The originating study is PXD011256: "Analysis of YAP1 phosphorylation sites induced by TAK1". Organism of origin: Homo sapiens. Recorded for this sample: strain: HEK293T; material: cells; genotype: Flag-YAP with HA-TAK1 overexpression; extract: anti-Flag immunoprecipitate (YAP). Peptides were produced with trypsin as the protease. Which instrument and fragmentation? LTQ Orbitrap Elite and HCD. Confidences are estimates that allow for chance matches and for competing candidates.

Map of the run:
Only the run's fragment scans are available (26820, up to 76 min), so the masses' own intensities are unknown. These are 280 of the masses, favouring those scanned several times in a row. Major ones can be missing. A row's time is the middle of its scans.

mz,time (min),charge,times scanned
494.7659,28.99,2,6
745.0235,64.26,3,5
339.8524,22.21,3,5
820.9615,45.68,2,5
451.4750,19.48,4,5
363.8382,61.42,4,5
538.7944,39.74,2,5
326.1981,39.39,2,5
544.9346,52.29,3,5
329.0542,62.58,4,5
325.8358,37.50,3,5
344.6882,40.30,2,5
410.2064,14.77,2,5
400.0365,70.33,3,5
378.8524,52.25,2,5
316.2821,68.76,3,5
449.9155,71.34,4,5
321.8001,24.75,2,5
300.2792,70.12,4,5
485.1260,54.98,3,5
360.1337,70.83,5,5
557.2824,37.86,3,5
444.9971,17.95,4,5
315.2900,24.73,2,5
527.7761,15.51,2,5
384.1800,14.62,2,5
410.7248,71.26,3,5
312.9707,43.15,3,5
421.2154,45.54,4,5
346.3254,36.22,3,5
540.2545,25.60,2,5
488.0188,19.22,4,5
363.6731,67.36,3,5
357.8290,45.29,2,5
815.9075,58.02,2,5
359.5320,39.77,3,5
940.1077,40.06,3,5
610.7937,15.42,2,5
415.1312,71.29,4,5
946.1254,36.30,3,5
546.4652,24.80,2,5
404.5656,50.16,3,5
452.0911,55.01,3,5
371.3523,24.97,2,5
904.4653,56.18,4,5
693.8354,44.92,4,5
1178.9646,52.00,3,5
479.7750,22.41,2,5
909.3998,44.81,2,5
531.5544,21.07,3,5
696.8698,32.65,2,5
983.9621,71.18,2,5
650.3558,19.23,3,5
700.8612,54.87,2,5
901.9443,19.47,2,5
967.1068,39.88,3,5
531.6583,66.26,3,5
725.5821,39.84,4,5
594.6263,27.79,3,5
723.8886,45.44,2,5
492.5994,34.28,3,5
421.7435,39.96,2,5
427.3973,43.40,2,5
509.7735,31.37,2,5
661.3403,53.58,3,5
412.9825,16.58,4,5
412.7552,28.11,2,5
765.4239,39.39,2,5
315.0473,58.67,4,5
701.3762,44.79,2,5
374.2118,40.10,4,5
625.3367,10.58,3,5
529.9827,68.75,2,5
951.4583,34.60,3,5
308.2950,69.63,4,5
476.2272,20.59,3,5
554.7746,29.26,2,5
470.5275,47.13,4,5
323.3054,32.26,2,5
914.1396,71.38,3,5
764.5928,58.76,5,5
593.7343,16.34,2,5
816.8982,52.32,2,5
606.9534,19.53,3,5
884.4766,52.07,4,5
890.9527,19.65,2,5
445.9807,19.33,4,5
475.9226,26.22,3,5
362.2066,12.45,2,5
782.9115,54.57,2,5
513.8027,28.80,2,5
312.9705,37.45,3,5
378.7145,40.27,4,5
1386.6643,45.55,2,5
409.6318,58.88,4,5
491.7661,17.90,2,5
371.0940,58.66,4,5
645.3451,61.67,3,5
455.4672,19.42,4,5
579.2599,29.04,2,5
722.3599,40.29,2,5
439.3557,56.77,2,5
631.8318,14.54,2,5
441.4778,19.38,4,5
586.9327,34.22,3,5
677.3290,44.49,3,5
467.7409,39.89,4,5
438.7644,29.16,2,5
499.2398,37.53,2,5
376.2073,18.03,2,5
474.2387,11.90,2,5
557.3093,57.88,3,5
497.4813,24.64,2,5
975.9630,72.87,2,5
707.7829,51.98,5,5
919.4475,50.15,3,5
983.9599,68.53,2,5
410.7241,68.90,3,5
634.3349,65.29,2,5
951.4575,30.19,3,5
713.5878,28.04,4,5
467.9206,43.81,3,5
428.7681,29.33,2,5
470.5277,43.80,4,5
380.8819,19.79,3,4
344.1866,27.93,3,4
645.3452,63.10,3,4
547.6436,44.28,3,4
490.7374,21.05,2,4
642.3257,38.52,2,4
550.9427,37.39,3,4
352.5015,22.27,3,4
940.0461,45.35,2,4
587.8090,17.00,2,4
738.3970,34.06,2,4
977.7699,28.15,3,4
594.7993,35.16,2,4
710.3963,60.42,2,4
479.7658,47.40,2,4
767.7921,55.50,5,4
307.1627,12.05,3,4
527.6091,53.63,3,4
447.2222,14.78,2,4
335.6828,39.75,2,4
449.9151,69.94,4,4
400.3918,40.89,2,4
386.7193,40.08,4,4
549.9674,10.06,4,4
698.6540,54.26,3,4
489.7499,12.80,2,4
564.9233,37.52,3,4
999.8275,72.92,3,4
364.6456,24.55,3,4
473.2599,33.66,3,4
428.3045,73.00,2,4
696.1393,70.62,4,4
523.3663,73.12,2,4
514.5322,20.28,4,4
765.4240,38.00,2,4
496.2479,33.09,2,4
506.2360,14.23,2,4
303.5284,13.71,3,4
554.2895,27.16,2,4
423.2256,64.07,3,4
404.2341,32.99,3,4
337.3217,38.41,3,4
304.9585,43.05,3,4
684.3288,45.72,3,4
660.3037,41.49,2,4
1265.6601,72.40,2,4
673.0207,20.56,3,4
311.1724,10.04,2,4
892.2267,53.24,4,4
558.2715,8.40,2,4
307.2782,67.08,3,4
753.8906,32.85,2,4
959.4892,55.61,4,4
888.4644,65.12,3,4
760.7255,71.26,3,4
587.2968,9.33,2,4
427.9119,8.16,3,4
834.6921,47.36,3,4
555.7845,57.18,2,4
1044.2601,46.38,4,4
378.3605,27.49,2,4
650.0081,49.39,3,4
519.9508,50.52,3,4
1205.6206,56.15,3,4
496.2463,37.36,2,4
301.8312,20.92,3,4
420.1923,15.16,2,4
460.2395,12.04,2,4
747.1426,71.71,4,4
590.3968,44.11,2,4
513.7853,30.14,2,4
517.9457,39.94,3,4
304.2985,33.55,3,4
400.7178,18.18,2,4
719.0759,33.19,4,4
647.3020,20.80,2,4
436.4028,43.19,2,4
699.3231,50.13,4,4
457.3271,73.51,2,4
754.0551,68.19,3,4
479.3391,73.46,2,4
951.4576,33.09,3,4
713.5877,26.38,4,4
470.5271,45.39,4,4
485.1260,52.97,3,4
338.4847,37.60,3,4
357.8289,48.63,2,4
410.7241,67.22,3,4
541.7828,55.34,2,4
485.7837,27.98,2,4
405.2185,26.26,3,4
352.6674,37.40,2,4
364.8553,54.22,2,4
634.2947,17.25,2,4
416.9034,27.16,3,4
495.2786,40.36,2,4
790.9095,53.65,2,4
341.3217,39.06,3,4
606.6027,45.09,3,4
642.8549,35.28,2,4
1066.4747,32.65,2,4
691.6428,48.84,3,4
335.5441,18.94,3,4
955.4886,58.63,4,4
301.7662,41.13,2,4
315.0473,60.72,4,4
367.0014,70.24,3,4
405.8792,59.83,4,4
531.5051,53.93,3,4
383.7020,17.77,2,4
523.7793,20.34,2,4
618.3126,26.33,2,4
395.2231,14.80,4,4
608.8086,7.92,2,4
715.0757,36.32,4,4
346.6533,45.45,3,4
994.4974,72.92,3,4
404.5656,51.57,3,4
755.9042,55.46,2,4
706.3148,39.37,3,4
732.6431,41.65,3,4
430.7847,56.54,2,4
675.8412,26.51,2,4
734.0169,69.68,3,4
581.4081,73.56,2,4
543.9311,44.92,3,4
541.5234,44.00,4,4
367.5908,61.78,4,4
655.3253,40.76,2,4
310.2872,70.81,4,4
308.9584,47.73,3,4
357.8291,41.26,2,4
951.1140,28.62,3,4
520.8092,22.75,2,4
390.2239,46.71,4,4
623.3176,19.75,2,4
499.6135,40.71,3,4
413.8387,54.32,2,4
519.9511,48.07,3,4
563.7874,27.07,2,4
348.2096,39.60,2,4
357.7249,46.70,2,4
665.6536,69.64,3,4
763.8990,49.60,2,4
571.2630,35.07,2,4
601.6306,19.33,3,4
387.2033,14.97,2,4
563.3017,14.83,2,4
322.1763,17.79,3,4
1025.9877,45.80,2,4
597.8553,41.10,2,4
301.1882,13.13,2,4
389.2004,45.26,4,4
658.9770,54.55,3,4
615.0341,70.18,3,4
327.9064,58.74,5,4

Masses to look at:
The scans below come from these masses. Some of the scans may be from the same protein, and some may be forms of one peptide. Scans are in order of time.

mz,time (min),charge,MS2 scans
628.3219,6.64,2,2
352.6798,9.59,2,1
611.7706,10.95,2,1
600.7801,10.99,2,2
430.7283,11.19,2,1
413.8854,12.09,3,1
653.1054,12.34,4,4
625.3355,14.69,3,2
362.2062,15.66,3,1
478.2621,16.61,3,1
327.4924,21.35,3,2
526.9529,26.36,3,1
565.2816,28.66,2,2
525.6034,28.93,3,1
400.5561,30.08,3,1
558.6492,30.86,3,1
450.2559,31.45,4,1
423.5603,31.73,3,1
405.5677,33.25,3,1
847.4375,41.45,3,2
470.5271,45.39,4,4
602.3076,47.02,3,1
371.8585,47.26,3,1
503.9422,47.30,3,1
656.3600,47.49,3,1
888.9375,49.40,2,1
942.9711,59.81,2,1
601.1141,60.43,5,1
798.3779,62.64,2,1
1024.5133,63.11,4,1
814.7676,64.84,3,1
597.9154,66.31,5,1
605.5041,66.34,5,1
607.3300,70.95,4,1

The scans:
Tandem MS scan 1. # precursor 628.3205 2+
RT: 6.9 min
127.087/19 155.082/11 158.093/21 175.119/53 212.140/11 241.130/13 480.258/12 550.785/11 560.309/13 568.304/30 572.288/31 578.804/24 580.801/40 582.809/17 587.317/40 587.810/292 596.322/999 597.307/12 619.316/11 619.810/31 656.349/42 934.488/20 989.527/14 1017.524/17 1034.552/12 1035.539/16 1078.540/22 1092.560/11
Assigned peaks: 127.087 a2; 155.082 b2; 158.093 y1-NH3; 175.119 y1; 596.322 parent-CH4SO++; 619.316 parent-H2O++; 619.810 parent-NH3++; 656.349 y8-CH4SO; 934.488 b12; 1017.524 b13-CH4SO
Shortlist:
  GPGGPR[+14.0157]GGLGGGM[+15.9949]R [35%]

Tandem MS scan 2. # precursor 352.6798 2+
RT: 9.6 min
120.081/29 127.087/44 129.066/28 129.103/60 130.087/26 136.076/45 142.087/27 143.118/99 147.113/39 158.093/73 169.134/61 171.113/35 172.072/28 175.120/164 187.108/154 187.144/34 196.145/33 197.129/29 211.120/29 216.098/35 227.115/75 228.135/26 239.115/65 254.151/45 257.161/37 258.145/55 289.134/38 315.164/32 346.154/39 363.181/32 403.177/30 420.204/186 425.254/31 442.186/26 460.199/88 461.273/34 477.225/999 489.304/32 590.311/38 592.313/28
Assigned peaks: 143.118 internal GL-CO; 158.093 y1-NH3; 171.113 internal GL; 172.072 internal GGG; 175.120 y1; 228.135 b3; 239.115 y5++; 289.134 y2-NH3; 346.154 y3-NH3; 363.181 y3; 403.177 y4-NH3; 420.204 y4; 460.199 y5-NH3; 477.225 y5; 590.311 y6
Shortlist:
  GGLGGGMR [99%]

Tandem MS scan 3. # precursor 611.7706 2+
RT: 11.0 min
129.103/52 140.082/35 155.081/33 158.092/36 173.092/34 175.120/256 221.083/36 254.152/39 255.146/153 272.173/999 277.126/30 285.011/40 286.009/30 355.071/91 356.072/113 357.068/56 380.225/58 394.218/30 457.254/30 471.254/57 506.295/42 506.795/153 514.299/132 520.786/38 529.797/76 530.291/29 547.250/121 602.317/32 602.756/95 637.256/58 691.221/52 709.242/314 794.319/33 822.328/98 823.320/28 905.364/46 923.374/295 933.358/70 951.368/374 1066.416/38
Assigned peaks: 158.092 y1-NH3; 173.092 a2; 175.120 y1; 255.146 y2-NH3; 272.173 y2; 514.299 y4; 547.250 y10++; 709.242 b7; 822.328 b8; 923.374 a9; 933.358 b9-H2O; 951.368 b9
Shortlist:
  EAGEQGDIEPR + a sodium ion in place of a proton (+21.982 Da) (site open) [90%]

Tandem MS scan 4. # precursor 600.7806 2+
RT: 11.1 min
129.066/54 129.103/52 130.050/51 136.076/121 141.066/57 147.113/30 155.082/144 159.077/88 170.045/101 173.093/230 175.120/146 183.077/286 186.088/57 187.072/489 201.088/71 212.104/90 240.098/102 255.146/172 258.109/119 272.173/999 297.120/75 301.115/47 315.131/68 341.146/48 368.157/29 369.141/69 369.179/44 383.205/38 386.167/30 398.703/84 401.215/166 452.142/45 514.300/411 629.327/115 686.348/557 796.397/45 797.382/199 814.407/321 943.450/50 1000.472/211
Compared with scan 3, this peptide measures about 21.98 Da lighter. Shared peaks include that scan's y1, y2 and y4.
Assigned peaks: 129.066 internal AG; 159.077 internal GE-CO; 173.093 a2; 175.120 y1; 183.077 b2-H2O; 186.088 internal QG; 187.072 internal GE; 201.088 b2; 240.098 b3-H2O; 255.146 y2-NH3; 258.109 b3; 272.173 y2; 297.120 internal GEQ-H2O; 301.115 internal QGD; 315.131 internal GEQ; 369.141 b4-H2O; 383.205 y3-H2O; 386.167 internal AGEQ; 398.703 y7-H2O++; 401.215 y3; 514.300 y4; 629.327 y5; 686.348 y6; 796.397 y7-H2O; 797.382 y7-NH3; 814.407 y7; 943.450 y8; 1000.472 y9
Shortlist:
  EAGEQGDIEPR [99%]

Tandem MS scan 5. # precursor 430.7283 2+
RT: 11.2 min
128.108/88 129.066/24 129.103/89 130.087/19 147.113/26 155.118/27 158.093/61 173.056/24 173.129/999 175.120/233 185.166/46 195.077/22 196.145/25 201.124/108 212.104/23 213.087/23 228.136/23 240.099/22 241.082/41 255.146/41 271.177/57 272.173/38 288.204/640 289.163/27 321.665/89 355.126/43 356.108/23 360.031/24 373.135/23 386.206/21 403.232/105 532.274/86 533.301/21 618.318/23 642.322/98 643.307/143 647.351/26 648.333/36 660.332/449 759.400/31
Assigned peaks: 158.093 y1-NH3; 173.129 a2; 175.120 y1; 201.124 b2; 228.136 internal VQ; 271.177 y2-NH3; 288.204 y2; 321.665 y5-H2O++; 355.126 internal QED-H2O; 373.135 internal QED; 386.206 y3-NH3; 403.232 y3; 532.274 y4; 642.322 y5-H2O; 643.307 y5-NH3; 660.332 y5; 759.400 y6
Shortlist:
  TVQEDLR [99%]

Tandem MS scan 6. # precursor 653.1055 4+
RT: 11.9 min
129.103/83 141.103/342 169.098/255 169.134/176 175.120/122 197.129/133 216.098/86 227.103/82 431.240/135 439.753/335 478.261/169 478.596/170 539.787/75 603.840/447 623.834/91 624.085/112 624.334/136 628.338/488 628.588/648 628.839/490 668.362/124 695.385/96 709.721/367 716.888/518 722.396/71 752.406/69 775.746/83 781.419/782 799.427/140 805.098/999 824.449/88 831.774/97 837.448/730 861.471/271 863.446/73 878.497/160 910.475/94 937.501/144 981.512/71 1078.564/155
Assigned peaks: 141.103 internal PA-CO; 169.098 internal PA; 169.134 a2; 175.120 y1; 197.129 b2; 216.098 internal SQ; 227.103 internal PE; 431.240 y7-NH3++; 439.753 y7++; 478.261 y12+++; 478.596 y12+++ iso1; 603.840 y10++; 628.338 y22++++; 628.588 y22++++ iso1; 628.839 b12-H2O++; 668.362 y11++; 695.385 internal PRPESK; 709.721 y18+++; 716.888 y12++; 752.406 y19+++; 781.419 y20+++; 805.098 y21+++; 824.449 y14++; 837.448 y22+++; 861.471 y7-NH3; 878.497 y7; 937.501 y16++
Shortlist:
  VPASQPRPESKPESQIPPQRPQR [99%]

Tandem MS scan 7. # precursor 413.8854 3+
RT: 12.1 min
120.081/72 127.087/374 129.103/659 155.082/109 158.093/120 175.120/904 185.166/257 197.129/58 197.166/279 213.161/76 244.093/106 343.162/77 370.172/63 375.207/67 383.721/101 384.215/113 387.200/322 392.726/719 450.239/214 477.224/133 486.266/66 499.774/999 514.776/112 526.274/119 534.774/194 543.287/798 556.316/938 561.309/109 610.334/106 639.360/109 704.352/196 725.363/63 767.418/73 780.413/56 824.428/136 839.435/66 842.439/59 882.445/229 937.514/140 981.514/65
Assigned peaks: 127.087 a2; 155.082 b2; 158.093 y1-NH3; 175.120 y1; 477.224 y5; 486.266 y10++; 514.776 y11++; 534.774 y12-NH3++; 543.287 y12++; 704.352 y8
Shortlist:
  GPGGPR[+14.0157]GGLGGGMR [40%]

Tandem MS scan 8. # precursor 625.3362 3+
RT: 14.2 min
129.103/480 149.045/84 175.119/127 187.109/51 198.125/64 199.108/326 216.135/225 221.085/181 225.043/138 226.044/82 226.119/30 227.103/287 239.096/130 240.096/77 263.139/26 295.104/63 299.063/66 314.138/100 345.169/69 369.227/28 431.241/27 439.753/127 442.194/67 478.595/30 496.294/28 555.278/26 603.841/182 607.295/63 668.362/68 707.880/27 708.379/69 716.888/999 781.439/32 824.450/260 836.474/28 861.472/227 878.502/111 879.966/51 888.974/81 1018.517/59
Against scan 6, this peptide measures about 735.41 Da lighter. Shared peaks include that scan's y1, y7, y7++, y10++, y11++, y12++ and y14++.
Assigned peaks: 175.119 y1; 198.125 internal PQ-CO; 199.108 a2; 216.135 internal SK; 226.119 internal PQ; 227.103 b2; 314.138 b3; 431.241 y7-NH3++; 439.753 y7++; 442.194 internal PESQ; 496.294 y8++; 555.278 internal PESQI; 603.841 y10++; 668.362 y11++; 707.880 y12-H2O++; 708.379 y12-NH3++; 716.888 y12++; 781.439 y6; 824.450 y14++; 861.472 y7-NH3; 878.502 y7; 879.966 y15-H2O++; 888.974 y15++
Shortlist:
  PESKPESQIPPQRPQR [99%]

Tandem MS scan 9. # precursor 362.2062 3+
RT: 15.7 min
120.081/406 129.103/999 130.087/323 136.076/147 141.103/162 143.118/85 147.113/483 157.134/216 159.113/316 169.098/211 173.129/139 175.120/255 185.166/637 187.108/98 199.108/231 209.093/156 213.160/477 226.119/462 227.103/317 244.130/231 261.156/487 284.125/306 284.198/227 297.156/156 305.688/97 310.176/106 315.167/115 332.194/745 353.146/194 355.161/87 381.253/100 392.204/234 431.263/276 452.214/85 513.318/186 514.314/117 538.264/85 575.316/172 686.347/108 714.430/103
Assigned peaks: 129.103 y1-H2O; 130.087 y1-NH3; 141.103 internal AP-CO; 147.113 y1; 159.113 internal SV-CO; 169.098 internal AP; 185.166 a2; 187.108 internal SV; 199.108 internal PE-CO; 209.093 internal PE-H2O; 213.160 b2; 227.103 internal PE; 244.130 y2-NH3; 261.156 y2; 284.125 internal PEG; 284.198 b3; 315.167 y3-NH3; 332.194 y3; 355.161 internal APEG; 381.253 b4; 392.204 y8-H2O++; 431.263 y4; 575.316 y6; 686.347 y7-H2O
Shortlist:
  VLAPEGSVANK [99%]

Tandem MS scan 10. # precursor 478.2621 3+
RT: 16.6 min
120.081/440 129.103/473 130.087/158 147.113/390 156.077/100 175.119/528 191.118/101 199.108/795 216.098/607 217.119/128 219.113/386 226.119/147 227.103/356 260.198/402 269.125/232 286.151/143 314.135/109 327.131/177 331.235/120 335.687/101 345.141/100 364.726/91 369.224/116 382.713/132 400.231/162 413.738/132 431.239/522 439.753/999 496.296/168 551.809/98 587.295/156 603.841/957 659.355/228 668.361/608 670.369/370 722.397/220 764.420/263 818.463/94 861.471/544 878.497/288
Compared with scan 8, this peptide measures about 441.22 Da lighter. The peaks in common include that scan's b2, b3, y1, y7, y7++, y8++, y10++ and y11++.
Assigned peaks: 175.119 y1; 199.108 a2; 216.098 internal SQ; 226.119 internal PQ; 227.103 b2; 286.151 y2-NH3; 314.135 b3; 327.131 internal ESQ-H2O; 345.141 internal ESQ; 382.713 y6-NH3++; 400.231 y3; 431.239 y7-NH3++; 439.753 y7++; 496.296 y8++; 551.809 y9-NH3++; 603.841 y10++; 659.355 y11-H2O++; 668.361 y11++; 764.420 y6-NH3; 861.471 y7-NH3; 878.497 y7
Shortlist:
  PESQIPPQRPQR [99%]

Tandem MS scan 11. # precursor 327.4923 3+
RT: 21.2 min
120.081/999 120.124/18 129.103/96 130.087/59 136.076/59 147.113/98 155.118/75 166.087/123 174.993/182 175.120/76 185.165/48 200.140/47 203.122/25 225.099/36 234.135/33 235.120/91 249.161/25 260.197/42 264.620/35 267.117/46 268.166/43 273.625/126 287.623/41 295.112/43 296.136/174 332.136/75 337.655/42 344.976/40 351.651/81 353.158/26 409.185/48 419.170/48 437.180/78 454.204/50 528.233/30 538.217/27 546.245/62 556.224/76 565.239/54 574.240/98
Assigned peaks: 120.081 immonium F; 166.087 y1; 225.099 internal SH; 235.120 b2; 287.623 b5++; 332.136 b3-H2O; 351.651 b6++; 353.158 internal SHQ; 409.185 a4; 419.170 b4-H2O; 437.180 b4; 546.245 a5; 556.224 b5-H2O; 565.239 internal PDSHQ; 574.240 b5
Shortlist:
  HPDSHQLF [98%]

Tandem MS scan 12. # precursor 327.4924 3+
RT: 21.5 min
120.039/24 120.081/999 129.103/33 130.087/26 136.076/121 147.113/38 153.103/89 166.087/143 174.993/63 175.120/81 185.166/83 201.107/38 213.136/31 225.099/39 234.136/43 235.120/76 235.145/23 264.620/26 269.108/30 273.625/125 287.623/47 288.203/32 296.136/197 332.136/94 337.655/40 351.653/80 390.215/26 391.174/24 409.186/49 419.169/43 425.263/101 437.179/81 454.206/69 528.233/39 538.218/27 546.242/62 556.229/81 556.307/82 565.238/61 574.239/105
The same precursor as scan 11 and at about the same time. The peaks in common include that scan's b2, b4, b5, b5++, b6++ and y1.
Assigned peaks: 120.081 immonium F; 166.087 y1; 225.099 internal SH; 235.120 b2; 287.623 b5++; 332.136 b3-H2O; 351.653 b6++; 409.186 a4; 419.169 b4-H2O; 437.179 b4; 546.242 a5; 556.229 b5-H2O; 565.238 internal PDSHQ; 574.239 b5
Shortlist:
  HPDSHQLF [98%]

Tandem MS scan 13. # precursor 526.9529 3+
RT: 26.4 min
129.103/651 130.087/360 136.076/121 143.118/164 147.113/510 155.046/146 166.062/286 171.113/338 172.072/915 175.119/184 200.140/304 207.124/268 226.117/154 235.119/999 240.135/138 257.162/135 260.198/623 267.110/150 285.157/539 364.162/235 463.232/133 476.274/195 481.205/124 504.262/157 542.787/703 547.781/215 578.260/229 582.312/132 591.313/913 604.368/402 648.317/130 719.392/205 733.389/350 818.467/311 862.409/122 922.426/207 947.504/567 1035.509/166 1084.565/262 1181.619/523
Assigned peaks: 129.103 y1-H2O; 130.087 y1-NH3; 143.118 a2; 147.113 y1; 171.113 b2; 172.072 internal GN; 207.124 internal PH-CO; 235.119 internal PH; 257.162 a3; 260.198 y2; 267.110 internal HE; 285.157 b3; 364.162 internal PHE; 463.232 internal PHEV; 476.274 y4; 481.205 internal HEVD; 542.787 y9++; 578.260 internal PHEVD; 582.312 y10-H2O++; 591.313 y10++; 604.368 y5; 719.392 y6; 733.389 y13++; 818.467 y7; 947.504 y8; 1084.565 y9; 1181.619 y10
Shortlist:
  IGNLPHEVDKSELK [90%]

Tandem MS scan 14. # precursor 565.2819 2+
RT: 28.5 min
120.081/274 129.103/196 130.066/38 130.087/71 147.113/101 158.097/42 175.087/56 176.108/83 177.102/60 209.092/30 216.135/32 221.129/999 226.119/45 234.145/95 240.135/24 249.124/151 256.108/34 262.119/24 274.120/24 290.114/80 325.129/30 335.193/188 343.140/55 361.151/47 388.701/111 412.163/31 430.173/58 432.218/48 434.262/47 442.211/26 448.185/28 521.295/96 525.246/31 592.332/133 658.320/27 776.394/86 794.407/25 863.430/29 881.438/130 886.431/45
Assigned peaks: 120.081 immonium F; 129.103 y1-H2O; 130.087 y1-NH3; 147.113 y1; 216.135 y2-H2O; 221.129 a2; 234.145 y2; 249.124 b2; 262.119 internal SW[+15.9949]-CO; 274.120 internal W[+15.9949]A; 290.114 internal SW[+15.9949]; 335.193 y3; 343.140 internal SW[+15.9949]A-H2O; 361.151 internal SW[+15.9949]A; 388.701 y7-H2O++; 432.218 y8-H2O++; 434.262 y4; 448.185 internal SW[+15.9949]AS; 521.295 y5; 592.332 y6; 776.394 y7-H2O; 794.407 y7; 863.430 y8-H2O; 881.438 y8
Shortlist:
  TFSW[+15.9949]ASVTSK [90%]

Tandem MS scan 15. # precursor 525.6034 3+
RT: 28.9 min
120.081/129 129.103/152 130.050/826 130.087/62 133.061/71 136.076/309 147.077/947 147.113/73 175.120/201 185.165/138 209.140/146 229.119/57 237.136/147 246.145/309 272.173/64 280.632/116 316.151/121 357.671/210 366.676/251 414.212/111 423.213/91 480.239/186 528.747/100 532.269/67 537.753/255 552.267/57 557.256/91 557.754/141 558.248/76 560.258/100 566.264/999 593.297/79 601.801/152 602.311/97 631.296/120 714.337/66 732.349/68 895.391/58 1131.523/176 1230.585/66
Assigned peaks: 130.050 y1-NH3; 147.077 y1; 209.140 a2; 229.119 y2-NH3; 237.136 b2; 246.145 y2; 280.632 b5++; 316.151 b6++; 357.671 b7-H2O++; 366.676 b7++; 414.212 b8-H2O++; 423.213 b8++; 480.239 b9++; 528.747 b10-H2O++; 537.753 b10++; 557.256 b11-H2O++; 557.754 b11-NH3++; 560.258 b5; 566.264 b11++; 631.296 b6; 714.337 b7-H2O; 732.349 b7; 1131.523 b11; 1230.585 b12
Shortlist:
  HVDAHATLNDGVVVQ [99%]

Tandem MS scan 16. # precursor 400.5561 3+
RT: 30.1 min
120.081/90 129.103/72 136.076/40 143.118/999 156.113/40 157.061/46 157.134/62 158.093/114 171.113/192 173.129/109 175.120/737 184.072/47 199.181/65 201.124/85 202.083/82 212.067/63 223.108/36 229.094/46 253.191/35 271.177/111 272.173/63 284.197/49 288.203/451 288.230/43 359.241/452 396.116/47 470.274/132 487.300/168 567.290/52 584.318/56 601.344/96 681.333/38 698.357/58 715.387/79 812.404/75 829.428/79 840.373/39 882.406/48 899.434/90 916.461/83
Assigned peaks: 143.118 a2; 158.093 y1-NH3; 171.113 b2; 173.129 internal LS-CO; 175.120 y1; 184.072 internal SN-H2O; 201.124 internal LS; 202.083 internal SN; 229.094 internal NN; 271.177 y2-NH3; 284.197 b3; 288.203 y2; 359.241 y3; 470.274 y4-NH3; 487.300 y4; 584.318 y5-NH3; 601.344 y5; 698.357 y6-NH3; 715.387 y6; 812.404 y7-NH3; 829.428 y7; 899.434 y8-NH3; 916.461 y8
Shortlist:
  GLLSNNNQALR [99%]

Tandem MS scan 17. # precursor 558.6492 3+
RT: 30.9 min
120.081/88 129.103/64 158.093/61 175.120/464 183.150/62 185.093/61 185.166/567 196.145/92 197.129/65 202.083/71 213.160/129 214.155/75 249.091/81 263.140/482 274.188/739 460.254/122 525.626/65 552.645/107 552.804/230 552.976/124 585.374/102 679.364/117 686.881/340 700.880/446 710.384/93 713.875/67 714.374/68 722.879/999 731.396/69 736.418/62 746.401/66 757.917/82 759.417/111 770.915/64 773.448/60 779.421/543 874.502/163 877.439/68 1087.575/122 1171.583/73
Assigned peaks: 120.081 immonium F; 158.093 y1-NH3; 175.120 y1; 185.166 a2; 202.083 internal SN; 213.160 b2; 274.188 y2; 460.254 y4; 525.626 y13+++; 552.645 parent-H2O+++; 552.804 y9++; 552.976 parent-NH3+++; 679.364 y11-NH3++; 700.880 b12++; 722.879 y12-NH3++; 731.396 y12++; 746.401 y6-NH3; 779.421 y13-NH3++; 877.439 y7-NH3; 1087.575 y9-NH3
Shortlist:
  VLSNRPIMFRGEVR [90%]

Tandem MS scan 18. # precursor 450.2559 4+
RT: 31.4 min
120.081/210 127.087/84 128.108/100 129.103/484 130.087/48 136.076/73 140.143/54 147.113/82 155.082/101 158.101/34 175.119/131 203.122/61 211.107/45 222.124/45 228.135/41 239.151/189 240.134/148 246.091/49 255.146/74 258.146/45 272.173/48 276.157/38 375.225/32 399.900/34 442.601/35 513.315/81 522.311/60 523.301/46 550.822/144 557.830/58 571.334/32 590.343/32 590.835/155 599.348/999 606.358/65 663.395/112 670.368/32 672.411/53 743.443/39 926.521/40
Assigned peaks: 120.081 immonium F; 127.087 internal PG-CO; 155.082 internal PG; 175.119 y1; 228.135 internal VQ; 246.091 b3; 255.146 y2-NH3; 272.173 y2; 399.900 y12+++; 442.601 y13+++; 513.315 y5; 522.311 y10++; 550.822 y11++; 590.835 y12-NH3++; 599.348 y12++; 663.395 y13++
Shortlist:
  GGMVQKPGFGVGR[+14.0157]GLAPR [35%]

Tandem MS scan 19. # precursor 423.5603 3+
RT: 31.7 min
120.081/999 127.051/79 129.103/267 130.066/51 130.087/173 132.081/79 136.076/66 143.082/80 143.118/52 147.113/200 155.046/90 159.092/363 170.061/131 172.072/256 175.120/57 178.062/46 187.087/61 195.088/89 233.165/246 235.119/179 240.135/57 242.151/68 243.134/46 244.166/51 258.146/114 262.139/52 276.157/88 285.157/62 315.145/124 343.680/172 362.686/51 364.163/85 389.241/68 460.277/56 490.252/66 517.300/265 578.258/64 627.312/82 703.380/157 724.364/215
Assigned peaks: 120.081 immonium F; 129.103 y1-H2O; 130.087 y1-NH3; 147.113 y1; 233.165 a2; 262.139 y2; 285.157 internal IGN; 362.686 y6++; 364.163 internal PHE; 490.252 y4; 578.258 internal PHEVD; 627.312 y5; 724.364 y6
Shortlist:
  FIGNLPHEVDK [99%]

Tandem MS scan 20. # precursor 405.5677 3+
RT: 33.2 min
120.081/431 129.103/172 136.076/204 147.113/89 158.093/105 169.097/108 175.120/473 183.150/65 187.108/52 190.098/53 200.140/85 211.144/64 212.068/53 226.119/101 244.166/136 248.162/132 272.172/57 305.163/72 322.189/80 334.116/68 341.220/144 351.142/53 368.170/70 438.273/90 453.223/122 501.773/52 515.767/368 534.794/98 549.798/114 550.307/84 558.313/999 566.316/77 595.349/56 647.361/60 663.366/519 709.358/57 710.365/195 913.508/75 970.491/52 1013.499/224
Assigned peaks: 120.081 immonium F; 158.093 y1-NH3; 175.120 y1; 183.150 internal PI-CO; 211.144 internal PI; 305.163 y2-NH3; 322.189 y2; 501.773 y8++; 549.798 y9-NH3++; 558.313 y9++; 566.316 y4; 663.366 y5
Shortlist:
  VLS[-18.0106]NRPIMFR [85%]

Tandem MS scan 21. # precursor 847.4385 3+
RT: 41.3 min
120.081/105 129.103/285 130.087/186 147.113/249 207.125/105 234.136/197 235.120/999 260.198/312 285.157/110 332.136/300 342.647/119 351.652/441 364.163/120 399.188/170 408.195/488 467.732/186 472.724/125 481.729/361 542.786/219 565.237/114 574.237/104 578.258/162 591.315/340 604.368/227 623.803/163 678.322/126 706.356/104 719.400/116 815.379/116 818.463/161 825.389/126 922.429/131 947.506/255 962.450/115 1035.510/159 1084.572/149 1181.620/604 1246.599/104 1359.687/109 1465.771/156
Relative to scan 13, this peptide measures about 961.46 Da heavier. Recurring here: scan 13's y5, y6, y7, y8, y9, y9++, y10 and y10++. Moved by the same mass: scan 13's b3 to 1246.599 (b11 here).
Assigned peaks: 120.081 immonium F; 129.103 y1-H2O; 130.087 y1-NH3; 147.113 y1; 207.125 a2; 235.120 b2; 260.198 y2; 285.157 internal IGN; 332.136 b3-H2O; 342.647 b6-H2O++; 351.652 b6++; 364.163 internal PHE; 399.188 b7-H2O++; 408.195 b7++; 472.724 b8-H2O++; 481.729 b8++; 542.786 y9++; 565.237 internal PDSHQ; 574.237 b5; 578.258 internal PHEVD; 591.315 y10++; 604.368 y5; 623.803 b11++; 678.322 internal PDSHQL; 706.356 internal PHEVDK; 719.400 y6; 815.379 b7; 818.463 y7; 947.506 y8; 962.450 b8; 1084.572 y9; 1181.620 y10; 1246.599 b11; 1359.687 b12; 1465.771 y13
Shortlist:
  HPDSHQLFIGNLPHEVDKSELK [99%]

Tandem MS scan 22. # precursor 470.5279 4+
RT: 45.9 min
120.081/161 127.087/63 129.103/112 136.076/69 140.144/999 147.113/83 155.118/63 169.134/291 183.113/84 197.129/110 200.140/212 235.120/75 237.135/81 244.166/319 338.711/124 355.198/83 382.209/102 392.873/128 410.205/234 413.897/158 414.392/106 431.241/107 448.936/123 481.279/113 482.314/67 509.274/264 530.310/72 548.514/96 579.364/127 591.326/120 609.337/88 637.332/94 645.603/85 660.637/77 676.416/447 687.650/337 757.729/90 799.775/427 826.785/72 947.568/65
Assigned peaks: 129.103 y1-H2O; 147.113 y1; 200.140 a2; 338.711 y6++; 355.198 internal PVTG; 410.205 internal PPSGA; 431.241 internal PPHV; 481.279 a5; 482.314 y4; 509.274 b5; 530.310 internal PPHVV; 579.364 y5; 609.337 a7; 637.332 b7; 676.416 y6; 947.568 y9
Shortlist:
  NLPPSGAVPVTGIPPHVVK [90%]

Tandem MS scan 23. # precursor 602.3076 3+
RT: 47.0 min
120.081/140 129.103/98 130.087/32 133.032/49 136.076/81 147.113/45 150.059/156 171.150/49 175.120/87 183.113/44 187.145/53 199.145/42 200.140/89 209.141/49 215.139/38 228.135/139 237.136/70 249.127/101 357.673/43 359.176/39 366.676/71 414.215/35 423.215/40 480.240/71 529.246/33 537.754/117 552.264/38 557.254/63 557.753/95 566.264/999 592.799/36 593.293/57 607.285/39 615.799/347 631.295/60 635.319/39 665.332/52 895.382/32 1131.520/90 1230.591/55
Compared with scan 15, the neutral mass is about 230.11 Da heavier. Shared peaks include that scan's b6, b7++, b8++, b9++, b10++, b11, b11++ and b12.
Assigned peaks: 150.059 y1; 171.150 internal VV-CO; 187.145 internal TL-CO; 199.145 internal VV; 200.140 internal LN-CO; 209.141 a2; 215.139 internal TL; 228.135 internal LN; 237.136 b2; 249.127 y2; 357.673 b7-H2O++; 359.176 y3-H2O; 366.676 b7++; 414.215 b8-H2O++; 423.215 b8++; 480.240 b9++; 529.246 b10-NH3++; 537.754 b10++; 557.254 b11-H2O++; 557.753 b11-NH3++; 566.264 b11++; 607.285 b12-NH3++; 615.799 b12++; 631.295 b6; 665.332 b13++; 1131.520 b11; 1230.591 b12
Shortlist:
  HVDAHATLNDGVVVQVM [99%]

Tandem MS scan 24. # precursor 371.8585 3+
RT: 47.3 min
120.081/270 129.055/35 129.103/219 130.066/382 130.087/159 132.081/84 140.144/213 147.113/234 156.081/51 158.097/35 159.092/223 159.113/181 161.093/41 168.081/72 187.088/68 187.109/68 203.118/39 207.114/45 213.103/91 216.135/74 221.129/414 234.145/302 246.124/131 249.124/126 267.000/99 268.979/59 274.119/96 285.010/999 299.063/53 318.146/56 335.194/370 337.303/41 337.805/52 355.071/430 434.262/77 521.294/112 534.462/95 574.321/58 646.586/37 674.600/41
Compared with scan 14, the neutral mass is about 16.00 Da lighter. Recurring here: scan 14's b2, y1, y2, y3, y4 and y5.
Assigned peaks: 120.081 immonium F; 129.103 y1-H2O; 130.087 y1-NH3; 147.113 y1; 216.135 y2-H2O; 221.129 a2; 234.145 y2; 249.124 b2; 318.146 b3-H2O; 335.194 y3; 434.262 y4; 521.294 y5; 574.321 y6-H2O
Shortlist:
  TFSWASVTSK [99%]

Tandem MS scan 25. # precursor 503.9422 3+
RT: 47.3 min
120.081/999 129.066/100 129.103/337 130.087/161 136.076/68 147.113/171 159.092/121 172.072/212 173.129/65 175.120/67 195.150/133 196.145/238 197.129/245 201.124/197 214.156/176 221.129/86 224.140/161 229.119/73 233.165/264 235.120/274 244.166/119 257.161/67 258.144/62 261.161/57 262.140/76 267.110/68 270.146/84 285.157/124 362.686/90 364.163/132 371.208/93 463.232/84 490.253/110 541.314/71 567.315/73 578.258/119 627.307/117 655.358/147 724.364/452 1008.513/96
Relative to scan 19, this peptide measures about 241.15 Da heavier. Recurring here: that scan's y1, y2, y4, y5, y6 and y6++.
Assigned peaks: 120.081 immonium F; 129.103 y1-H2O; 130.087 y1-NH3; 147.113 y1; 172.072 internal GN; 201.124 internal EV-CO; 214.156 a2; 224.140 b2-H2O; 229.119 internal EV; 233.165 internal LF-CO; 235.120 internal PH; 261.161 internal LF; 262.140 y2; 267.110 internal HE; 285.157 internal IGN; 362.686 y6++; 364.163 internal PHE; 371.208 b3-H2O; 463.232 internal PHEV; 490.253 y4; 541.314 b5-H2O; 578.258 internal PHEVD; 627.307 y5; 655.358 b6-H2O; 724.364 y6; 1008.513 y9
Shortlist:
  QLFIGNLPHEVDK [99%]

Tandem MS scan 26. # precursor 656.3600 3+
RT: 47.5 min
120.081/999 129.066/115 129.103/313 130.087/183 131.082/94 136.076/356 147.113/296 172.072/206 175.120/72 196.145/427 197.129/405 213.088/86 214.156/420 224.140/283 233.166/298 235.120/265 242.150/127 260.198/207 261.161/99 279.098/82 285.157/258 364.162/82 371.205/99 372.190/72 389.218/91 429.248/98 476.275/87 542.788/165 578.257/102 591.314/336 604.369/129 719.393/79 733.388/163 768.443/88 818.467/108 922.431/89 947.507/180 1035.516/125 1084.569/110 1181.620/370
Relative to scan 13, the neutral mass is about 388.22 Da heavier. Shared peaks include that scan's y6, y7, y8, y9, y9++, y10, y10++ and y13++.
Assigned peaks: 120.081 immonium F; 129.103 y1-H2O; 130.087 y1-NH3; 147.113 y1; 172.072 internal GN; 214.156 a2; 224.140 b2-H2O; 233.166 internal LF-CO; 235.120 internal PH; 242.150 b2; 260.198 y2; 261.161 internal LF; 285.157 internal IGN; 364.162 internal PHE; 371.205 b3-H2O; 372.190 b3-NH3; 389.218 b3; 476.275 y4; 542.788 y9++; 578.257 internal PHEVD; 591.314 y10++; 604.369 y5; 719.393 y6; 733.388 y13++; 768.443 b7-H2O; 818.467 y7; 947.507 y8; 1084.569 y9; 1181.620 y10
Shortlist:
  QLFIGNLPHEVDKSELK [99%]

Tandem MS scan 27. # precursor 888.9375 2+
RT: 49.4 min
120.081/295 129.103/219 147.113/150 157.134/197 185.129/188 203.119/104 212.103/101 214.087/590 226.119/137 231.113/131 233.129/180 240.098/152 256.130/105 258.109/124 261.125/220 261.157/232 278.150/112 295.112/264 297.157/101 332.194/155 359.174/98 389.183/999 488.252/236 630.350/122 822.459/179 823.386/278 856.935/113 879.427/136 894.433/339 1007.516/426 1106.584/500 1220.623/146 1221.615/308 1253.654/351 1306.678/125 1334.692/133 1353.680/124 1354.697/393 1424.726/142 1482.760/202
Against scan 9, this peptide measures about 692.26 Da heavier. The peaks in common include scan 9's y1, y2 and y3.
Assigned peaks: 120.081 immonium F; 129.103 y1-H2O; 147.113 y1; 231.113 b2-CH4SO; 261.157 y2; 295.112 b2; 332.194 y3; 359.174 b3-CH4SO; 823.386 y8; 856.935 parent-CH4SO++; 894.433 y9; 1007.516 y10; 1106.584 y11; 1253.654 y12; 1354.697 y13; 1482.760 y14
Shortlist:
  FM[+15.9949]QTFVLAPEGSVANK + a sodium ion in place of a proton (+21.982 Da) (site open) [90%]

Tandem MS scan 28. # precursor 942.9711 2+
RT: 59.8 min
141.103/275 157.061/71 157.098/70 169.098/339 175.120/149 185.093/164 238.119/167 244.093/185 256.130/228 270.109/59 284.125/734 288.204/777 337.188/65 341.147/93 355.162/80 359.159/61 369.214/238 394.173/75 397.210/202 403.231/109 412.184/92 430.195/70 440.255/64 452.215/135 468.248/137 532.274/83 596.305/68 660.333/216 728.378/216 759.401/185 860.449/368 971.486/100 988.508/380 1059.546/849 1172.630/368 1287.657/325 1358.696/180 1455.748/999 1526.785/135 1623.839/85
Relative to scan 5, this peptide measures about 1024.49 Da heavier. Recurring here: that scan's y1, y2, y3, y4, y5 and y6.
Assigned peaks: 141.103 internal PA-CO; 157.061 b2-H2O; 157.098 internal SP-CO; 169.098 internal PA; 175.120 y1; 185.093 internal SP; 238.119 internal SPA-H2O; 244.093 b3-H2O; 256.130 internal SPA; 284.125 internal PAD; 288.204 y2; 337.188 internal PAPA; 341.147 b4-H2O; 355.162 internal APAD; 359.159 b4; 397.210 internal PADI; 403.231 y3; 412.184 b5-H2O; 430.195 b5; 452.215 internal PAPAD; 468.248 internal PADIA; 532.274 y4; 596.305 internal PADIAQ; 660.333 y5; 728.378 y13++; 759.401 y6; 860.449 y7; 971.486 y8-NH3; 988.508 y8; 1059.546 y9; 1172.630 y10; 1287.657 y11; 1358.696 y12; 1455.748 y13; 1526.785 y14; 1623.839 y15
Shortlist:
  SSSPAPADIAQTVQEDLR [99%]

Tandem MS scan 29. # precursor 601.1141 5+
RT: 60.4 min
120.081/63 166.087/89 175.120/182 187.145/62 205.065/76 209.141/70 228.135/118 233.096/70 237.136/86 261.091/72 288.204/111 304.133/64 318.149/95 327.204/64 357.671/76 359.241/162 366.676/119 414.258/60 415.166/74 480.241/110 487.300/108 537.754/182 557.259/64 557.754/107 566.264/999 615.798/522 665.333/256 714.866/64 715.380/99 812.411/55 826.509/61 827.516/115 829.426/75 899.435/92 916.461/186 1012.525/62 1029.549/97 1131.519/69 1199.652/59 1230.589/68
Against scan 23, this peptide measures about 1196.63 Da heavier. The peaks in common include scan 23's b7++, b9++, b10++, b11, b11++, b12, b12++ and b13++.
Assigned peaks: 175.120 y1; 205.065 internal M[+15.9949]G; 209.141 a2; 228.135 internal LN; 237.136 b2; 288.204 y2; 304.133 internal VM[+15.9949]G; 318.149 internal M[+15.9949]GL; 327.204 internal VVQ; 357.671 b7-H2O++; 359.241 y3; 366.676 b7++; 480.241 b9++; 487.300 y4; 537.754 b10++; 557.259 b11-H2O++; 557.754 b11-NH3++; 566.264 b11++; 615.798 b12++; 665.333 b13++; 714.866 b14++; 715.380 y6; 812.411 y7-NH3; 829.426 y7; 899.435 y8-NH3; 916.461 y8; 1012.525 y9-NH3; 1029.549 y9; 1131.519 b11; 1199.652 y11; 1230.589 b12
Shortlist:
  HVDAHATLNDGVVVQVM[+15.9949]GLLSNNNQALR [99%]

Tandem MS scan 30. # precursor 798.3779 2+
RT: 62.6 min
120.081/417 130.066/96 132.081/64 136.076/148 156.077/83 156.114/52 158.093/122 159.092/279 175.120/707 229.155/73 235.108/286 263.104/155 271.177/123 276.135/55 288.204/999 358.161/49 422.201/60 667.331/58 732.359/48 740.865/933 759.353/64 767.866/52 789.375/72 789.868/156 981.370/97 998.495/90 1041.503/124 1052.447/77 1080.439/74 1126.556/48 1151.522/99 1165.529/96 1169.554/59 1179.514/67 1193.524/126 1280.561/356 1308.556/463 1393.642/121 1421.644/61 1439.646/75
Assigned peaks: none made
Shortlist: unidentified

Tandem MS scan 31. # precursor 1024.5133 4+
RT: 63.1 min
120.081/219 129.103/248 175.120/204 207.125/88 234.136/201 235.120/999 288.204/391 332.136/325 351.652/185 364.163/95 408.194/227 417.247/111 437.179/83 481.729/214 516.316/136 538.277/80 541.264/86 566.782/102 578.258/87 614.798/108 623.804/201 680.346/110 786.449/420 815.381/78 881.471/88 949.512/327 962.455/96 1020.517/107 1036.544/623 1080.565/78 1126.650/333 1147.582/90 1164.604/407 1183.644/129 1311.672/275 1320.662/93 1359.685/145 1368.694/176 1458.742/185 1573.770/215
Relative to scan 21, this peptide measures about 1554.73 Da heavier. Recurring here: scan 21's b2, b6++, b7, b7++, b8, b8++, b11++ and b12. Moved by the same mass, divided by the ion's charge: scan 21's y10++ to 1368.694 (y23++ here).
Assigned peaks: 120.081 immonium F; 175.120 y1; 207.125 a2; 235.120 b2; 288.204 y2; 332.136 b3-H2O; 351.652 b6++; 364.163 internal PHE; 408.194 b7++; 417.247 y3; 437.179 b4; 481.729 b8++; 516.316 y4; 538.277 b9++; 566.782 b10++; 578.258 internal PHEVD; 614.798 b11-H2O++; 623.804 b11++; 680.346 b12++; 786.449 y7; 815.381 b7; 949.512 y8; 962.455 b8; 1020.517 b26+++; 1036.544 y9; 1147.582 y10-NH3; 1164.604 y10; 1311.672 y11; 1359.685 b12; 1368.694 y23++; 1458.742 y12; 1573.770 y13
Shortlist:
  HPDSHQLFIGNLPHEVDKSELKDFFQSYGNVVELR [99%]

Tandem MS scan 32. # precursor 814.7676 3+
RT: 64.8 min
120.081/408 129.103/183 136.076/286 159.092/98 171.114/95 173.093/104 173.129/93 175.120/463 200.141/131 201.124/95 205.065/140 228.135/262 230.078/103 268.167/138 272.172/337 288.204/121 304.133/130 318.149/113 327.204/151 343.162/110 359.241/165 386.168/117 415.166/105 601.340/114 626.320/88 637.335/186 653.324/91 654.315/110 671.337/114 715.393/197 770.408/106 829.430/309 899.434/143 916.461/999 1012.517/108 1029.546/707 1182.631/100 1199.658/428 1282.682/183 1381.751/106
Against scan 29, the neutral mass is about 559.25 Da lighter. Recurring here: that scan's y1, y2, y3, y6, y7, y8, y9 and y11. Moved by the same mass: scan 29's b12 to 671.337 (b7 here).
Assigned peaks: 171.114 internal GL; 173.093 b2; 173.129 internal LS-CO; 175.120 y1; 200.141 internal LN-CO; 201.124 internal LS; 205.065 internal M[+15.9949]G; 228.135 internal LN; 230.078 internal ND; 268.167 b3-H2O; 288.204 y2; 304.133 internal VM[+15.9949]G; 318.149 internal M[+15.9949]GL; 327.204 internal VVQ; 343.162 internal LND; 359.241 y3; 386.168 internal NDGV; 601.340 y5; 653.324 b7-H2O; 654.315 b7-NH3; 671.337 b7; 715.393 y6; 770.408 b8; 829.430 y7; 899.434 y8-NH3; 916.461 y8; 1012.517 y9-NH3; 1029.546 y9; 1182.631 y11-NH3; 1199.658 y11; 1282.682 y12-CH4SO; 1381.751 y13-CH4SO
Shortlist:
  ATLNDGVVVQVM[+15.9949]GLLSNNNQALR [99%]

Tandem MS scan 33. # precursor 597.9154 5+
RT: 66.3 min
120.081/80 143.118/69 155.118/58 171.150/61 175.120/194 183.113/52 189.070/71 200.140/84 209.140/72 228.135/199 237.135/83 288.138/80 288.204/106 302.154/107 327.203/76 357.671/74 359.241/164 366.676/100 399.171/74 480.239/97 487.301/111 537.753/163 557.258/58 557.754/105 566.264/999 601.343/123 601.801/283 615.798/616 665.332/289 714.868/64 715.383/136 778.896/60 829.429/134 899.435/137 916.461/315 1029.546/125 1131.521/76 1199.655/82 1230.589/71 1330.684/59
Compared with scan 29, the neutral mass is about 15.99 Da lighter. The peaks in common include scan 29's y2, y3, y4, y6, y7, y8, y9 and y11.
Assigned peaks: 175.120 y1; 189.070 internal MG; 200.140 internal LN-CO; 209.140 a2; 228.135 internal LN; 237.135 b2; 288.138 internal VMG; 288.204 y2; 302.154 internal MGL; 327.203 internal VVQ; 357.671 b7-H2O++; 359.241 y3; 366.676 b7++; 480.239 b9++; 487.301 y4; 537.753 b10++; 557.258 b11-H2O++; 557.754 b11-NH3++; 566.264 b11++; 601.343 y5; 615.798 b12++; 665.332 b13++; 714.868 b14++; 715.383 y6; 778.896 b15++; 829.429 y7; 899.435 y8-NH3; 916.461 y8; 1029.546 y9; 1131.521 b11; 1199.655 y11; 1230.589 b12; 1330.684 y12
Shortlist:
  HVDAHATLNDGVVVQVMGLLSNNNQALR [99%]

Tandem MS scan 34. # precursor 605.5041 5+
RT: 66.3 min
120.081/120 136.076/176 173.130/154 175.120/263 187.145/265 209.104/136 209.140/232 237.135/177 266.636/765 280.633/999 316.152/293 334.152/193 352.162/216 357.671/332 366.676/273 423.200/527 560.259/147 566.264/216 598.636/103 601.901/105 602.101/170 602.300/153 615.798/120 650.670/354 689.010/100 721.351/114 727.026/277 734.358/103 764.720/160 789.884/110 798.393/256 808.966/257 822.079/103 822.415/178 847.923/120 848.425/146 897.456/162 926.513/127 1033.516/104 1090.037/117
Assigned peaks: none made
Shortlist: none found

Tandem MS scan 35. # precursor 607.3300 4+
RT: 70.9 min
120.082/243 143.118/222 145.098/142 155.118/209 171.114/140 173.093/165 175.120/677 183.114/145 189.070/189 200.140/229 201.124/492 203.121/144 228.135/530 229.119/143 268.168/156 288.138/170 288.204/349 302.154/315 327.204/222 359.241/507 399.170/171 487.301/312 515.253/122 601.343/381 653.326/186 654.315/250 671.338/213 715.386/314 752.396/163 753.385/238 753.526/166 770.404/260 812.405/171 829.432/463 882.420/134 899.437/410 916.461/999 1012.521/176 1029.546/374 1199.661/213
Compared with scan 32, this peptide measures about 15.99 Da lighter. Recurring here: scan 32's y2, y3, y5, y6, y7, y8, y9 and y11.
Assigned peaks: 143.118 internal GL-CO; 145.098 a2; 171.114 internal GL; 173.093 b2; 175.120 y1; 183.114 internal LS-H2O; 189.070 internal MG; 200.140 internal LN-CO; 201.124 internal LS; 228.135 internal LN; 268.168 b3-H2O; 288.138 internal VMG; 288.204 y2; 302.154 internal MGL; 327.204 internal VVQ; 359.241 y3; 487.301 y4; 515.253 b5; 601.343 y5; 653.326 b7-H2O; 654.315 b7-NH3; 671.338 b7; 715.386 y6; 752.396 b8-H2O; 753.385 b8-NH3; 770.404 b8; 812.405 y7-NH3; 829.432 y7; 899.437 y8-NH3; 916.461 y8; 1012.521 y9-NH3; 1029.546 y9; 1199.661 y11
Shortlist:
  ATLNDGVVVQVMGLLSNNNQALR [99%]

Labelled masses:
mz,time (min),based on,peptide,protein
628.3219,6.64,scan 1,GPGGPR[+14.0157]GGLGGGM[+15.9949]R (only a guess),"G3BP1, if the peptide is right"
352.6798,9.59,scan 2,GGLGGGMR,G3BP1
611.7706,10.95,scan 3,EAGEQGDIEPR + a sodium ion in place of a proton (+21.982 Da) (site open),G3BP1
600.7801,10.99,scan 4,EAGEQGDIEPR,G3BP1
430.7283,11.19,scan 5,TVQEDLR,G3BP1
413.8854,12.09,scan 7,GPGGPR[+14.0157]GGLGGGMR (only a guess),"G3BP1, if the peptide is right"
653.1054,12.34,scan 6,VPASQPRPESKPESQIPPQRPQR,G3BP1
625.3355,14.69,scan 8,PESKPESQIPPQRPQR,G3BP1
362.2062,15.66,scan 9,VLAPEGSVANK,G3BP1
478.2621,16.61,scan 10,PESQIPPQRPQR,G3BP1
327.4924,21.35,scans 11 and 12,HPDSHQLF,G3BP1
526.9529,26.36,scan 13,IGNLPHEVDKSELK,G3BP1
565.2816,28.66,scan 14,TFSW[+15.9949]ASVTSK,G3BP1
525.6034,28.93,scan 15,HVDAHATLNDGVVVQ,G3BP1
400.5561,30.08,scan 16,GLLSNNNQALR,G3BP1
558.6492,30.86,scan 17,VLSNRPIMFRGEVR,G3BP1
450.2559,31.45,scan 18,GGMVQKPGFGVGR[+14.0157]GLAPR (only a guess),"G3BP1, if the peptide is right"
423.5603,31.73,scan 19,FIGNLPHEVDK,G3BP1
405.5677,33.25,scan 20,VLS[-18.0106]NRPIMFR,G3BP1
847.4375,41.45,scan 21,HPDSHQLFIGNLPHEVDKSELK,G3BP1
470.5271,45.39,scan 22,NLPPSGAVPVTGIPPHVVK,G3BP1
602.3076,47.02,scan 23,HVDAHATLNDGVVVQVM,G3BP1
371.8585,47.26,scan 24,TFSWASVTSK,G3BP1
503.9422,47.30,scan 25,QLFIGNLPHEVDK,G3BP1
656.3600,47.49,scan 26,QLFIGNLPHEVDKSELK,G3BP1
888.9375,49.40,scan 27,FM[+15.9949]QTFVLAPEGSVANK + a sodium ion in place of a proton (+21.982 Da) (site open),G3BP1
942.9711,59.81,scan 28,SSSPAPADIAQTVQEDLR,G3BP1
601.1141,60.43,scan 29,HVDAHATLNDGVVVQVM[+15.9949]GLLSNNNQALR,G3BP1
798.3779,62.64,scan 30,unknown,-
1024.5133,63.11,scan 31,HPDSHQLFIGNLPHEVDKSELKDFFQSYGNVVELR,G3BP1
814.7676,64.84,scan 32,ATLNDGVVVQVM[+15.9949]GLLSNNNQALR,G3BP1
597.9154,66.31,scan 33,HVDAHATLNDGVVVQVMGLLSNNNQALR,G3BP1
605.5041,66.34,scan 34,unknown,-
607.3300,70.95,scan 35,ATLNDGVVVQVMGLLSNNNQALR,G3BP1

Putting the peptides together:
- Scans 2, 3, 4, 5, 6, 8, 9, 10, 11, 12, 13, 14, 15, 16, 17, 19, 20, 21, 22, 23, 24, 25, 26, 27, 28, 29, 31, 32, 33 and 35: 25 peptides of Ras GTPase-activating protein-binding protein 1 (G3BP1, Q13283). These scans cover residues 79-106, 108-123, 230-299, 321-331, 336-370, 394-407 and 436-443 of its 466 residues. Scans 1, 7 and 18 may belong here too.